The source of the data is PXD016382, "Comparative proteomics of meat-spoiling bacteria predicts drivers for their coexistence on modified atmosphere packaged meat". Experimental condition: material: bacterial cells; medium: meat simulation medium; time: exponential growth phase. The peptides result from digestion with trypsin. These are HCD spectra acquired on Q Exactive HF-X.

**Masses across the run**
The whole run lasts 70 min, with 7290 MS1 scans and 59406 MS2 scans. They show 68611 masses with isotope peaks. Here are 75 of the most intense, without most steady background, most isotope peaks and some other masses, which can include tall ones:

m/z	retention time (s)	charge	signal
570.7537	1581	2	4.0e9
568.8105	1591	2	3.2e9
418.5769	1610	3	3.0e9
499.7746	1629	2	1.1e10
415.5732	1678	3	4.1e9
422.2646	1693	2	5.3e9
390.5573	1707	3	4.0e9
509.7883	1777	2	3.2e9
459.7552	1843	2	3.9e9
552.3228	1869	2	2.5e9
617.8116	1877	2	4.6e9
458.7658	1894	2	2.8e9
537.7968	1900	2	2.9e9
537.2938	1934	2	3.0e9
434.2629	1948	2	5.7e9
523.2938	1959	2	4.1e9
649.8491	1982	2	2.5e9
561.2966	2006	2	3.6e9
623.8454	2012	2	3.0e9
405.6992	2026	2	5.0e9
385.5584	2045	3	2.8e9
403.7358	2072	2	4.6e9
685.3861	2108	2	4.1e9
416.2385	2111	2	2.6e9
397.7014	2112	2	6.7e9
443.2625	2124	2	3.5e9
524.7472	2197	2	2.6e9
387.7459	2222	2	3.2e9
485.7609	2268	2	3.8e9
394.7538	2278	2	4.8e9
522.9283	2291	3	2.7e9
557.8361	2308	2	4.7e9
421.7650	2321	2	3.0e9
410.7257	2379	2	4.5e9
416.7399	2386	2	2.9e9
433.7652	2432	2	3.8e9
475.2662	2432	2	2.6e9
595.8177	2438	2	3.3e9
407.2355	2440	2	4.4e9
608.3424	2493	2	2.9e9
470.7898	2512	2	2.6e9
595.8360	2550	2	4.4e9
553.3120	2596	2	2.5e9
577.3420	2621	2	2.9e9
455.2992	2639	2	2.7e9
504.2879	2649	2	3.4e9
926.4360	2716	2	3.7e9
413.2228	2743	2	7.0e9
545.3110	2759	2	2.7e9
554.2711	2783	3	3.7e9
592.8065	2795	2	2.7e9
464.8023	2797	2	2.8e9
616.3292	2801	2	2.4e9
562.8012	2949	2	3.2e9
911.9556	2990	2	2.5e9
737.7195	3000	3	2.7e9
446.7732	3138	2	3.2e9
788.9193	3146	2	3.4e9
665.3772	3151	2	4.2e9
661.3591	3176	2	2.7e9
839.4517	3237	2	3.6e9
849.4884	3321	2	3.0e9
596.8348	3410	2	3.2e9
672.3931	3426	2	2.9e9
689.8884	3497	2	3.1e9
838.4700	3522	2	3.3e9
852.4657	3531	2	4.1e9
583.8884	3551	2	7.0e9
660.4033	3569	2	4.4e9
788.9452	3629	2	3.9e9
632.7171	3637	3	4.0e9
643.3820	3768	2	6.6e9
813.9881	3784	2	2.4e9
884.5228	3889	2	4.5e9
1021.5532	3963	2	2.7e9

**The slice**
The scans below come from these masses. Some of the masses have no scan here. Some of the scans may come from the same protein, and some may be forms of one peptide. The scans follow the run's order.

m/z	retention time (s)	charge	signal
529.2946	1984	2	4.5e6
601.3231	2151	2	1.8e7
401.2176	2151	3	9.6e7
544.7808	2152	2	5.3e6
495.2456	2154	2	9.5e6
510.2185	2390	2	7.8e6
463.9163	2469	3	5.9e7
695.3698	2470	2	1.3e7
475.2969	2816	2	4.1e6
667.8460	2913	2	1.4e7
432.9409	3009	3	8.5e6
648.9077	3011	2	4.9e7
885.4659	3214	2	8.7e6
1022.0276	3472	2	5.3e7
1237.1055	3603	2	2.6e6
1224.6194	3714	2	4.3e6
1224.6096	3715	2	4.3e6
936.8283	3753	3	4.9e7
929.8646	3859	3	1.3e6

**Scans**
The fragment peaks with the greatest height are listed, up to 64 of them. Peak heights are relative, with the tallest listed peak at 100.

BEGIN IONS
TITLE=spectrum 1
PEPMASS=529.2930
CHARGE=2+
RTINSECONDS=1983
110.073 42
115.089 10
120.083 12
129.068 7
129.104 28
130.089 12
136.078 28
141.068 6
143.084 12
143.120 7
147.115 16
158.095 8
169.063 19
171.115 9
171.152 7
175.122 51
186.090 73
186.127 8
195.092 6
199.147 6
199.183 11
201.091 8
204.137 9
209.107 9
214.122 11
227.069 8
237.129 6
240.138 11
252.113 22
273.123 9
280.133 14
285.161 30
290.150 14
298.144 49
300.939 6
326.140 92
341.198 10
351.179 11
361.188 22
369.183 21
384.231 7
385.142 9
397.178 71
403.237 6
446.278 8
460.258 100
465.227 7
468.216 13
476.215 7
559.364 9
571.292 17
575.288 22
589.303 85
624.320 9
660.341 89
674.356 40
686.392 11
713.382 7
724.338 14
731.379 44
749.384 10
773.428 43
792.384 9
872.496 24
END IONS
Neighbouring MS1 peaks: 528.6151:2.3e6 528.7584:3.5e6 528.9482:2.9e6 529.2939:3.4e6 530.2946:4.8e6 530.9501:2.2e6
Top candidate: GQVVVVDGER
Assignment confidence: 0.99
Protein: Adenine deaminase (adeC, A0A2X0QK77)
Matched peaks:
158.095,a2
169.063,b2-NH3
175.122,y1
186.090,b2
285.161,b3
361.188,y3
384.231,b4
476.215,y4
575.288,y5
674.356,y6
773.428,y7
872.496,y8

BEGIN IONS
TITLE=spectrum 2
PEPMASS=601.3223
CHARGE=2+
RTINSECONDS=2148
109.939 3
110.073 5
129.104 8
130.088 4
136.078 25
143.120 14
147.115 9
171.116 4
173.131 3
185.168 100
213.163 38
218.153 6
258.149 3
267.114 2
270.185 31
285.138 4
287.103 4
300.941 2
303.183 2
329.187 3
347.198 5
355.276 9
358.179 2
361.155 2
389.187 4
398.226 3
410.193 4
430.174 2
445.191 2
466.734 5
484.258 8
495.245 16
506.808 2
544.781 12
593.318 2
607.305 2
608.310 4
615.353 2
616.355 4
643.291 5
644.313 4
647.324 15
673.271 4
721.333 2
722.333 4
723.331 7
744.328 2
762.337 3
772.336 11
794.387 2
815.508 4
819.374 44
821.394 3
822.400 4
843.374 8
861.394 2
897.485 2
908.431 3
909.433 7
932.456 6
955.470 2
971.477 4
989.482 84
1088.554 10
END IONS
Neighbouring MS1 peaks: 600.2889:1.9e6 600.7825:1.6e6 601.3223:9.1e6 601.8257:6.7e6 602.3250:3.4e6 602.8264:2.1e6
Top candidate: IVGIGDYHEAK
Assignment confidence: 0.99
Protein: Adenine deaminase (adeC, A0A2X0QK77)
Matched peaks:
110.073,immonium H
129.104,y1-H2O
130.088,y1-NH3
136.078,immonium Y
143.120,int(GI-CO)
147.115,y1
171.116,int(GI)
185.168,a2
213.163,b2
218.153,y2
267.114,int(HE)
270.185,b3
329.187,y3-H2O
347.198,y3
410.193,y7 2+
466.734,y8 2+
484.258,y4
495.245,y9 2+
544.781,y10 2+
647.324,y5
819.374,y7
932.456,y8
971.477,y9-H2O
989.482,y9
1088.554,y10

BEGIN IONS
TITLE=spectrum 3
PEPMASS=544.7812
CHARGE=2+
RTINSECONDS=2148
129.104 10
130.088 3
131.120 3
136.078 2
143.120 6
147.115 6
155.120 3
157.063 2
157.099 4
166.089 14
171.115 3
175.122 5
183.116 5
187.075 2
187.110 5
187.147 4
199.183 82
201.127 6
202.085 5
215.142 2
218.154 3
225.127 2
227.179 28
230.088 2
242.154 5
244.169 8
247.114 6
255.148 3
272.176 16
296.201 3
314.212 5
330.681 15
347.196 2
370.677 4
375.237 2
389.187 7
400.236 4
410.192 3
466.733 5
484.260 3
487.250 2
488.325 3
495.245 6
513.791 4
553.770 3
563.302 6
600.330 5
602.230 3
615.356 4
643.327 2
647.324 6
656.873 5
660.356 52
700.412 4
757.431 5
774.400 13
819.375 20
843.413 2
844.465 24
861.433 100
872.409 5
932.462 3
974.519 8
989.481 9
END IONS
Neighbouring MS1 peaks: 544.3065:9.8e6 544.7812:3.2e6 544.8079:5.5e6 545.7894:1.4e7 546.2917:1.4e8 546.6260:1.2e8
Relative to scan 2, the neutral mass is about 113.08 Da lighter. The two peak together, so the shorter may have broken off the longer in the ion source. Shared peaks include scan 2's y4, y5, y7, y7 2+, y8, y8 2+, y9 and y9 2+. Shifted by that mass: that scan's b3 to 157.099 (b2 here).
Top candidate: VGIGDYHEAK
Assignment confidence: 0.99
Protein: Adenine deaminase (adeC, A0A2X0QK77)
Matched peaks:
129.104,a2
130.088,y1-NH3
136.078,immonium Y
147.115,y1
157.099,b2
201.127,y2-NH3
218.154,y2
347.196,y3
410.192,y7 2+
466.733,y8 2+
484.260,y4
495.245,y9 2+
647.324,y5
819.375,y7
932.462,y8
989.481,y9

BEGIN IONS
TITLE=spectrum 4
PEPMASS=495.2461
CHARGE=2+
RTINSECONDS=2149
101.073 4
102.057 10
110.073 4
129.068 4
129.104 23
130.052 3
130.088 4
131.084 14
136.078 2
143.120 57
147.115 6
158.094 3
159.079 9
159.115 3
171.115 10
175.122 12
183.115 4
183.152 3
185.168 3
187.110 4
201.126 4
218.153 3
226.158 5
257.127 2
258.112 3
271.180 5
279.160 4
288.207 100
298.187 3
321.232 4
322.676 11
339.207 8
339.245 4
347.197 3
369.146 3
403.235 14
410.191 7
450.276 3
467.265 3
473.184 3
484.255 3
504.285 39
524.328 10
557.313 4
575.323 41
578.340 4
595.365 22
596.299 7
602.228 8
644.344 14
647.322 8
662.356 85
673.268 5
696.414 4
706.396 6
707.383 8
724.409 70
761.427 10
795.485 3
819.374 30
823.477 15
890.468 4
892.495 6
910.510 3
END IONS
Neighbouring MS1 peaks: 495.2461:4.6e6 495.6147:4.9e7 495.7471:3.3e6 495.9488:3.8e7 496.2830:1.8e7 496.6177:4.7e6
Compared with scan 3, the neutral mass is about 99.07 Da lighter. The two peak together, so the shorter may have broken off the longer in the ion source. The peaks in common include that scan's y1, y2, y3, y4, y5, y7 and y7 2+.
Top candidate: GIGDYHEAK
Assignment confidence: 0.90
Protein: Adenine deaminase (adeC, A0A2X0QK77)
Matched peaks:
102.057,immonium E
110.073,immonium H
129.104,y1-H2O
130.088,y1-NH3
136.078,immonium Y
143.120,a2
147.115,y1
171.115,b2
201.126,y2-NH3
218.153,y2
347.197,y3
410.191,y7 2+
484.255,y4
647.322,y5
819.374,y7

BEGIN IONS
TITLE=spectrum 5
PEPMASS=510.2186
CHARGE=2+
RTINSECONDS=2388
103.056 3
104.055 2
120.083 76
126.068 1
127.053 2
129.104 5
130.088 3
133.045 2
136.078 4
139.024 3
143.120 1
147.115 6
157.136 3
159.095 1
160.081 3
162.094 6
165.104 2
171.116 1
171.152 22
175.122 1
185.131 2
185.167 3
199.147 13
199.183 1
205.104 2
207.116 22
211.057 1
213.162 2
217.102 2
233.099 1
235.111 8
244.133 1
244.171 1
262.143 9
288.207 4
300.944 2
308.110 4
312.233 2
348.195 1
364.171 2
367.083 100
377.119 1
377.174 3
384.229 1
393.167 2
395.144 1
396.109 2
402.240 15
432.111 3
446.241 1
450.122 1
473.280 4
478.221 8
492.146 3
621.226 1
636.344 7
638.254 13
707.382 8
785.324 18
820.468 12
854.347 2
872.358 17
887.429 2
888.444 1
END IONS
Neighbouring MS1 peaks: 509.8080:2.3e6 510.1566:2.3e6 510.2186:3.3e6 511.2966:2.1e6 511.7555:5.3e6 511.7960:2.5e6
Top candidate: FSFC[Carbamidomethyl]TDDK
Assignment confidence: 0.99
Protein: Adenine deaminase (adeC, A0A2X0QK77)
Matched peaks:
120.083,immonium F
129.104,y1-H2O
130.088,y1-NH3
133.045,immonium C(cam)
147.115,y1
207.116,a2
217.102,b2-H2O
235.111,b2
244.133,y2-H2O
262.143,y2
308.110,int(FC[Carbamidomethyl])
364.171,b3-H2O
377.119,int(C[Carbamidomethyl]TD)
377.174,y3
393.167,y6 2+
395.144,int(SFC[Carbamidomethyl])
478.221,y4
492.146,int(C[Carbamidomethyl]TDD)
621.226,y5-NH3
638.254,y5
785.324,y6
854.347,y7-H2O
872.358,y7

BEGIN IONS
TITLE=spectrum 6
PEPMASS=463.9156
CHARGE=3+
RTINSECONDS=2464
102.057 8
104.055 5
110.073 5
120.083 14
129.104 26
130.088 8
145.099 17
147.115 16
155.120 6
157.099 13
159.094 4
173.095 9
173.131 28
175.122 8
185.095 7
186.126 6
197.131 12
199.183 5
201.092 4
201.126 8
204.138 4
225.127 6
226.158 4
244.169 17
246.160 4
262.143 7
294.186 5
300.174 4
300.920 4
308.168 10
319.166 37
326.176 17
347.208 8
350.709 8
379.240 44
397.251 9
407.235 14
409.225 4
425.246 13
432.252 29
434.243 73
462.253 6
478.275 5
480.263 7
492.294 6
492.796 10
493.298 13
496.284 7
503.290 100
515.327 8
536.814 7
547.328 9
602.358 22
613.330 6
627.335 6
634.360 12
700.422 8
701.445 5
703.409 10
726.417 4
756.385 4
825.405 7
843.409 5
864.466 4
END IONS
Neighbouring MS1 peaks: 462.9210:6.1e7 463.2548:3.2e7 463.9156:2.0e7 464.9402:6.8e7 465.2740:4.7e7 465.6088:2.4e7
Top candidate: GLHTAFESISTAR
Assignment confidence: 0.99
Protein: Adenine deaminase (adeC, A0A2X0QK77)
Matched peaks:
102.057,immonium E
110.073,immonium H
120.083,immonium F
175.122,y1
246.160,y2
347.208,y3
409.225,b4
434.243,y4
462.253,b5-H2O
480.263,b5
547.328,y5
627.335,b6
634.360,y6
756.385,b7
825.405,b8-H2O
843.409,b8

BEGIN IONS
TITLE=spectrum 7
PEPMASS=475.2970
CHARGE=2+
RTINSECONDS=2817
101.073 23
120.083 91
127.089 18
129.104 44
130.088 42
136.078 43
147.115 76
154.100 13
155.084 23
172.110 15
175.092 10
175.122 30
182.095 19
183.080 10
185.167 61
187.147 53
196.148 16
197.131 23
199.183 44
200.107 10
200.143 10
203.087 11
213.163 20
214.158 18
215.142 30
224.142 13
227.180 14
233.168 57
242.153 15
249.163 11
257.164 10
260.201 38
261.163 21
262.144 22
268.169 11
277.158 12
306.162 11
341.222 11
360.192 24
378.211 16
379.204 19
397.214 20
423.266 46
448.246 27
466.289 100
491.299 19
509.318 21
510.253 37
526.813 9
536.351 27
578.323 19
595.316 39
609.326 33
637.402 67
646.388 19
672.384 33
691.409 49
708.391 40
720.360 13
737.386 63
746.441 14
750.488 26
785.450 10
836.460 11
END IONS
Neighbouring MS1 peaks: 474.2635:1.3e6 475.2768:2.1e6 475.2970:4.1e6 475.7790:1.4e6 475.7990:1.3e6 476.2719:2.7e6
Top candidate: QAITIYLK
Assignment confidence: 0.99
Protein: DNA-binding response regulator (BTBSAS_10264, A0A1D2K8N0)
Matched peaks:
101.073,a1
129.104,y1-H2O
130.088,y1-NH3
136.078,immonium Y
147.115,y1
172.110,a2
182.095,b2-H2O
183.080,b2-NH3
200.107,b2
260.201,y2
378.211,int(TIY)
397.214,b4-NH3
423.266,y3
466.289,p-H2O 2+
509.318,b5-H2O
536.351,y4
637.402,y5
672.384,b6-H2O
750.488,y6

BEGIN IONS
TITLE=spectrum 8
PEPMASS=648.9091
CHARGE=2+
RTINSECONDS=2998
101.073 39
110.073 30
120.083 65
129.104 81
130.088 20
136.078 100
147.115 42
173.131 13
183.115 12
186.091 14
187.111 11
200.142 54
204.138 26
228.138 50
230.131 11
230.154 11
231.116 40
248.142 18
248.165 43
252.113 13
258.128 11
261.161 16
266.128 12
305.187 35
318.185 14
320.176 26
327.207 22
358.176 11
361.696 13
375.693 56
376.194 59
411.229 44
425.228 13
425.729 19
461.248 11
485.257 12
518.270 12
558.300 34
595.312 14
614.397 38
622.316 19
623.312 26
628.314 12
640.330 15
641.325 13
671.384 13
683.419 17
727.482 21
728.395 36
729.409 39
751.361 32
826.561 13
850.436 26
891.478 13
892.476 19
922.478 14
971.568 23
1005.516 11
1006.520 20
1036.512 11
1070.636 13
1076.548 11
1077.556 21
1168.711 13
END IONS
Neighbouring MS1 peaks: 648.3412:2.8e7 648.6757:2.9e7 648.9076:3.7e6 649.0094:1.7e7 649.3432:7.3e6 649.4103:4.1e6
Top candidate: KNDLVLPLVTGK
Assignment confidence: 0.90
Protein: Adenine deaminase (adeC, A0A2X0QK77)
Matched peaks:
129.104,y1-H2O
130.088,y1-NH3
147.115,y1
187.111,y2-NH3
204.138,y2
305.187,y3
358.176,b3
614.397,y6
683.419,b6
727.482,y7
1168.711,y11
Looks chimeric with: QFLNHQVANYGLFYTK (3+, m/z 648.34): y2 248.165, y3 411.229, y4 558.300, b5 640.330, y5 671.384, y7 891.478, y8 1005.516

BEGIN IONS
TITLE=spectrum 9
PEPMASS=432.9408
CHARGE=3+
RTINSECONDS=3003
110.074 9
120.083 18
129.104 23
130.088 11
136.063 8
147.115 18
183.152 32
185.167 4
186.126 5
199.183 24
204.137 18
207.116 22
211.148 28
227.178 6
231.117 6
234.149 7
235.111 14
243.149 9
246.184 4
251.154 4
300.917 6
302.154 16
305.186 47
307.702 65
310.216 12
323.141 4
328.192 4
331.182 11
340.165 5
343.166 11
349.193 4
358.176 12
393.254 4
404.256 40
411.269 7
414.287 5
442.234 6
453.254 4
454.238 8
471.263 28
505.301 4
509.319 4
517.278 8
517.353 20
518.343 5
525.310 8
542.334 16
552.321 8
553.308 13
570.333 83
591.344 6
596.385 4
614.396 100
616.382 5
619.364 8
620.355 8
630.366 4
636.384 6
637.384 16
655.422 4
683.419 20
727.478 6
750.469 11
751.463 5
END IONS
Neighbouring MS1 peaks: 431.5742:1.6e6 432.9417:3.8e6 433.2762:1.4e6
The same neutral mass as scan 8, at another charge and at about the same time. Shared peaks include scan 8's b3, b6, y1, y2, y3, y6 and y7.
Top candidate: KNDLVLPLVTGK
Assignment confidence: 0.99
Protein: Adenine deaminase (adeC, A0A2X0QK77)
Matched peaks:
129.104,y1-H2O
130.088,y1-NH3
147.115,y1
183.152,int(LP-CO)
186.126,y2-H2O
204.137,y2
211.148,int(LP)
243.149,b2
305.186,y3
307.702,y6 2+
310.216,int(VLP)
328.192,int(DLV)
340.165,b3-H2O
343.166,int(NDL)
358.176,b3
404.256,y4
411.269,int(PLVT)
442.234,int(NDLV)
453.254,b4-H2O
454.238,b4-NH3
471.263,b4
542.334,a5
552.321,b5-H2O
553.308,b5-NH3
570.333,b5
596.385,y6-H2O
614.396,y6
655.422,a6
683.419,b6
727.478,y7

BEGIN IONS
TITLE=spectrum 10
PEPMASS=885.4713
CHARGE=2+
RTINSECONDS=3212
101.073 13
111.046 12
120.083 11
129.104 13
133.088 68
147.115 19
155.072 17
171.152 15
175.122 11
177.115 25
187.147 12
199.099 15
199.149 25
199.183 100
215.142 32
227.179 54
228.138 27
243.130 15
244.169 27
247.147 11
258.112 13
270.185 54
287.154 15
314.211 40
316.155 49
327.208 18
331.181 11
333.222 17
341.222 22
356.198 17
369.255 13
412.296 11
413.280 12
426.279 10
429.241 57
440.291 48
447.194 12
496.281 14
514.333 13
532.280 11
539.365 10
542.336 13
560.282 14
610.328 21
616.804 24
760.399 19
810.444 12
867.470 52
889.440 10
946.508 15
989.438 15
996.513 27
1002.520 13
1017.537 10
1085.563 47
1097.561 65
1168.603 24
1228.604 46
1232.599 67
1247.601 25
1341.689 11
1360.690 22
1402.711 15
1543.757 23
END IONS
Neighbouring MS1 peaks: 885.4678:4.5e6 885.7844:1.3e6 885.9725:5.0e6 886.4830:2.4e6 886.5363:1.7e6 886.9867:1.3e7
Top candidate: LISDLMTEGSINYSVK
Assignment confidence: 0.90
Protein: Adenine deaminase (adeC, A0A2X0QK77)
Matched peaks:
129.104,y1-H2O
147.115,y1
199.183,a2
227.179,b2
314.211,b3
316.155,int(ISD)
333.222,y3
429.241,b4
447.194,int(SDLM)
496.281,y4
610.328,y5
810.444,y7
867.470,y8
996.513,y9
1097.561,y10
1228.604,y11
1341.689,y12
1543.757,y14

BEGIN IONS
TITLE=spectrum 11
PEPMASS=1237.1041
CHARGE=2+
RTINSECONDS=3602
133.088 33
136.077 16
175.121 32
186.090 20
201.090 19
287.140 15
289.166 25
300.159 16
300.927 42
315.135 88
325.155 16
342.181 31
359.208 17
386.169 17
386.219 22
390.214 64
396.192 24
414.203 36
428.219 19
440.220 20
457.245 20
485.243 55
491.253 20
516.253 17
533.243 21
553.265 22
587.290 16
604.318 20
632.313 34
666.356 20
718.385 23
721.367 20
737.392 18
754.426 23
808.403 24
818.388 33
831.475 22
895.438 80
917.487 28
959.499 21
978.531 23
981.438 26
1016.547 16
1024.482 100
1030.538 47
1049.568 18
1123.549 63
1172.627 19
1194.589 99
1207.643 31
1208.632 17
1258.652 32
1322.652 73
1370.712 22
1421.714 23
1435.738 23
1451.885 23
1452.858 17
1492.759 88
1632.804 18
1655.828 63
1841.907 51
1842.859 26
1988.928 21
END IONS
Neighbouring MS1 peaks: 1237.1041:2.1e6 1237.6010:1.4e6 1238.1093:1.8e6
Top candidate: LTDQGYYDFYSAAFIQVEQSK
Assignment confidence: 0.90
Protein: Adenine deaminase (adeC, A0A2X0QK77)
Matched peaks:
136.077,immonium Y
440.220,b4-H2O
491.253,y4
604.318,y11 2+
718.385,y6
808.403,y14-NH3 2+
831.475,y7
978.531,y8
1049.568,y9
1207.643,y11
1370.712,y12
1632.804,y14

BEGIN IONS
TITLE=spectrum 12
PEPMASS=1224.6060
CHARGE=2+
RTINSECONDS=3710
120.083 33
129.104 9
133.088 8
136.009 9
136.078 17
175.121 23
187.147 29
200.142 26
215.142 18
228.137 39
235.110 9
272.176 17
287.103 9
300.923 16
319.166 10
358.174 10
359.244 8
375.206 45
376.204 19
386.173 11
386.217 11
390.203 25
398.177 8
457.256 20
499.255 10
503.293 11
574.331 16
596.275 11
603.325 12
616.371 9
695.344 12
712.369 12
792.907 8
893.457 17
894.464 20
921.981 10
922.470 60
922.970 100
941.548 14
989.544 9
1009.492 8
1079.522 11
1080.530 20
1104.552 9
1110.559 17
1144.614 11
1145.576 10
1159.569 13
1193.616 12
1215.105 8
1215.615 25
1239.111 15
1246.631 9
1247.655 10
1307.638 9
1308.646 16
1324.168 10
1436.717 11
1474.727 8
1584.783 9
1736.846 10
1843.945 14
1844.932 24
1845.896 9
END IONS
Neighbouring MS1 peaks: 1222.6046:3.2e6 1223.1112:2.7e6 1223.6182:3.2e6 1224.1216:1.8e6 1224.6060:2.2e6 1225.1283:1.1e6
Top candidate: N[Deamidated]GNVLNVFDGSWSQQNIAIAGDK
Assignment confidence: 0.70
Other possibilities: NGN[Deamidated]VLNVFDGSWSQQNIAIAGDK - 0.20
The peaks do not settle the modification site.
Protein: Adenine deaminase (adeC, A0A2X0QK77)
Matched peaks, assuming the first:
120.083,immonium F
129.104,y1-H2O
287.103,b3
319.166,y3
358.174,a4
386.173,b4
390.203,y4
499.255,b5
503.293,y5
574.331,y6
596.275,b6-NH3
695.344,b7-NH3
712.369,b7
1144.614,y11
1215.615,p-H2O 2+
1736.846,y16

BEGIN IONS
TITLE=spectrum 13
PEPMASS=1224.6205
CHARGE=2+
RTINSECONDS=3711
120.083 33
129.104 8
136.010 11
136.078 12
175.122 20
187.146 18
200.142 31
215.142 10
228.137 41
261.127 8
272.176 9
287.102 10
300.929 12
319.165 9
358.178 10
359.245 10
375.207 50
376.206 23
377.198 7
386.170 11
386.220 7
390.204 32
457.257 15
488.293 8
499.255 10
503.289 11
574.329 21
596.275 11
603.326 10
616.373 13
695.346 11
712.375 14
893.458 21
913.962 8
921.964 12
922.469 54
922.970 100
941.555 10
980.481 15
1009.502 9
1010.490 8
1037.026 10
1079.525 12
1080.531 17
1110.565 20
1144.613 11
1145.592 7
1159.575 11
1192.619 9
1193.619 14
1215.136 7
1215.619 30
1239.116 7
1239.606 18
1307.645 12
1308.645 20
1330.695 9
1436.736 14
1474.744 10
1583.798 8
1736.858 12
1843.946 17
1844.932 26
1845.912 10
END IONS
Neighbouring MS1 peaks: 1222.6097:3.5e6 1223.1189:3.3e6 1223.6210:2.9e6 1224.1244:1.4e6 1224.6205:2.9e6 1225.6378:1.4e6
Top candidate: N[Deamidated]GNVLNVFDGSWSQQNIAIAGDK
Assignment confidence: 0.70
Other possibilities: NGN[Deamidated]VLNVFDGSWSQQNIAIAGDK - 0.15
The peaks do not settle the modification site.
Protein: Adenine deaminase (adeC, A0A2X0QK77)
Matched peaks, assuming the first:
120.083,immonium F
129.104,y1-H2O
287.102,b3
319.165,y3
358.178,a4
386.170,b4
390.204,y4
499.255,b5
503.289,y5
574.329,y6
596.275,b6-NH3
695.346,b7-NH3
712.375,b7
1144.613,y11
1215.619,p-H2O 2+
1330.695,y12
1474.744,y14
1736.858,y16

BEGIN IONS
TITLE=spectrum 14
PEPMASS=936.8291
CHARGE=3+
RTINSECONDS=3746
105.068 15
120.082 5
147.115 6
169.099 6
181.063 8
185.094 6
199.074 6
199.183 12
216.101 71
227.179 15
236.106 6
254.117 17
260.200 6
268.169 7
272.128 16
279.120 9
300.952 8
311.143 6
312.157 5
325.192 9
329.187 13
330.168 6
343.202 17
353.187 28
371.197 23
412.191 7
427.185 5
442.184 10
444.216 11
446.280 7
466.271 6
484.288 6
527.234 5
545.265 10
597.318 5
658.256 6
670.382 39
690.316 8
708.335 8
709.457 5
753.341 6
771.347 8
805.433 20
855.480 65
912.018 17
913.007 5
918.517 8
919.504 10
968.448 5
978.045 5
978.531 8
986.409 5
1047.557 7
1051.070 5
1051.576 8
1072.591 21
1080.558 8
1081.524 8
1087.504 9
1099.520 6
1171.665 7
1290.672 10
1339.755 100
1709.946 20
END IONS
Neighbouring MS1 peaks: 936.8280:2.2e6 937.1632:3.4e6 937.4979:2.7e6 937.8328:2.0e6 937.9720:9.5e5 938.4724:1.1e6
Top candidate: SQLDTYFMLPSSVPAVSFEHAGAILK
Assignment confidence: 0.90
Protein: Adenine deaminase (adeC, A0A2X0QK77)
Matched peaks:
120.082,immonium F
147.115,y1
169.099,int(PA)
185.094,int(PS)
199.074,b2-NH3
216.101,b2
254.117,int(PSS-H2O)
260.200,y2
268.169,int(VPA)
272.128,int(PSS)
279.120,int(FM)
311.143,int(YF)
312.157,b3-NH3
329.187,b3
330.168,int(LDT)
371.197,int(PSSV)
412.191,int(TYF)
427.185,b4-NH3
442.184,int(YFM)
444.216,b4
545.265,b5
670.382,y13 2+
690.316,b6-H2O
708.335,b6
855.480,y17 2+
912.018,y18 2+
1051.070,y20 2+
1051.576,y20 2+ isotope
1072.591,y10
1081.524,b9-H2O
1099.520,b9
1171.665,y11
1339.755,y13
1709.946,y17
Looks chimeric with: ILINQGWELPFDGTIR (2+, m/z 936.52): b2 227.179, y4 446.280, y7 805.433, y8 918.517, y9 1047.557, y11 1290.672

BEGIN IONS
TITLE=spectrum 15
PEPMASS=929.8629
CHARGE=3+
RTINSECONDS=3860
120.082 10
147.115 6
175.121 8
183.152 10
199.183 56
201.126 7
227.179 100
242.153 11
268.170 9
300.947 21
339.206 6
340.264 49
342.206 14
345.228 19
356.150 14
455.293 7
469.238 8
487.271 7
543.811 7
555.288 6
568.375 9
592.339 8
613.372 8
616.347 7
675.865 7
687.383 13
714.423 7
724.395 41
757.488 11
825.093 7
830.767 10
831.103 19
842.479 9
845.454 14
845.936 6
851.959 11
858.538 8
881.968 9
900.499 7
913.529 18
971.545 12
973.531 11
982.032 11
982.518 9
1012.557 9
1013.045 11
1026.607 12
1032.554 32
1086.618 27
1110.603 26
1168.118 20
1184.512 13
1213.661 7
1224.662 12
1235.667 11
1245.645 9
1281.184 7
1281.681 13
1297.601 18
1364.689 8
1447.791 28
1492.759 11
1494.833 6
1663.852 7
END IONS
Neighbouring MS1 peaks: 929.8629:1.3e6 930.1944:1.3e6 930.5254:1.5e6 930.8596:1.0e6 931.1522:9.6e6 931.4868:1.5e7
Top candidate: ILLLN[Deamidated]GVTSIVTDPHEIANVAGVDGIR
Assignment confidence: 0.99
Protein: Adenine deaminase (adeC, A0A2X0QK77)
Matched peaks:
175.121,y1
199.183,a2
201.126,int(VT)
227.179,b2
340.264,b3
342.206,int(LLN[Deamidated])
345.228,y3
455.293,int(LLLN[Deamidated])
568.375,b5
616.347,y6
675.865,y13 2+
687.383,y7
724.395,y14 2+
881.968,y17 2+
900.499,y9
971.545,y10
973.531,y19-NH3 2+
982.032,y19 2+
1032.554,y20 2+
1086.618,b21 2+
1110.603,y22 2+
1168.118,y23 2+
1213.661,y12
1224.662,y24 2+
1281.184,y25 2+
1281.681,y25 2+ isotope
1447.791,y14
1663.852,y16

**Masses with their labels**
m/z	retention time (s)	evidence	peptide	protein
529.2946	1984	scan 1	GQVVVVDGER	adeC
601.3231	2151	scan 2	IVGIGDYHEAK	adeC
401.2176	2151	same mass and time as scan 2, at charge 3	IVGIGDYHEAK	adeC
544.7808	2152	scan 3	VGIGDYHEAK	adeC
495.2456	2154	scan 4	GIGDYHEAK	adeC
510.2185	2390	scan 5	FSFC[Carbamidomethyl]TDDK	adeC
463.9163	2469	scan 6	GLHTAFESISTAR	adeC
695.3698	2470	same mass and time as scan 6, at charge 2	GLHTAFESISTAR	adeC
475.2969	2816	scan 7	QAITIYLK	DNA-binding response regulator (A0A1D2K8N0)
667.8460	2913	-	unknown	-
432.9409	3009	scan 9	KNDLVLPLVTGK	adeC
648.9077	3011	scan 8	KNDLVLPLVTGK	adeC
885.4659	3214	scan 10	LISDLMTEGSINYSVK	adeC
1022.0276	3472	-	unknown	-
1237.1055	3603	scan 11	LTDQGYYDFYSAAFIQVEQSK	adeC
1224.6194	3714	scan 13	N[Deamidated]GNVLNVFDGSWSQQNIAIAGDK (site uncertain)	adeC
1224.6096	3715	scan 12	N[Deamidated]GNVLNVFDGSWSQQNIAIAGDK (site uncertain)	adeC
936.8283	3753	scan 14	SQLDTYFMLPSSVPAVSFEHAGAILK	adeC
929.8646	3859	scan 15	ILLLN[Deamidated]GVTSIVTDPHEIANVAGVDGIR	adeC

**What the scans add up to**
- Scans 1, 2, 3, 4, 5, 6, 8, 9, 10, 11, 12, 13, 14 and 15: 12 peptides of Adenine deaminase (adeC, A0A2X0QK77). These scans cover residues 27-60, 94-120, 129-154, 268-291, 349-358, 381-392, 527-539 and 560-580 of its 580 residues.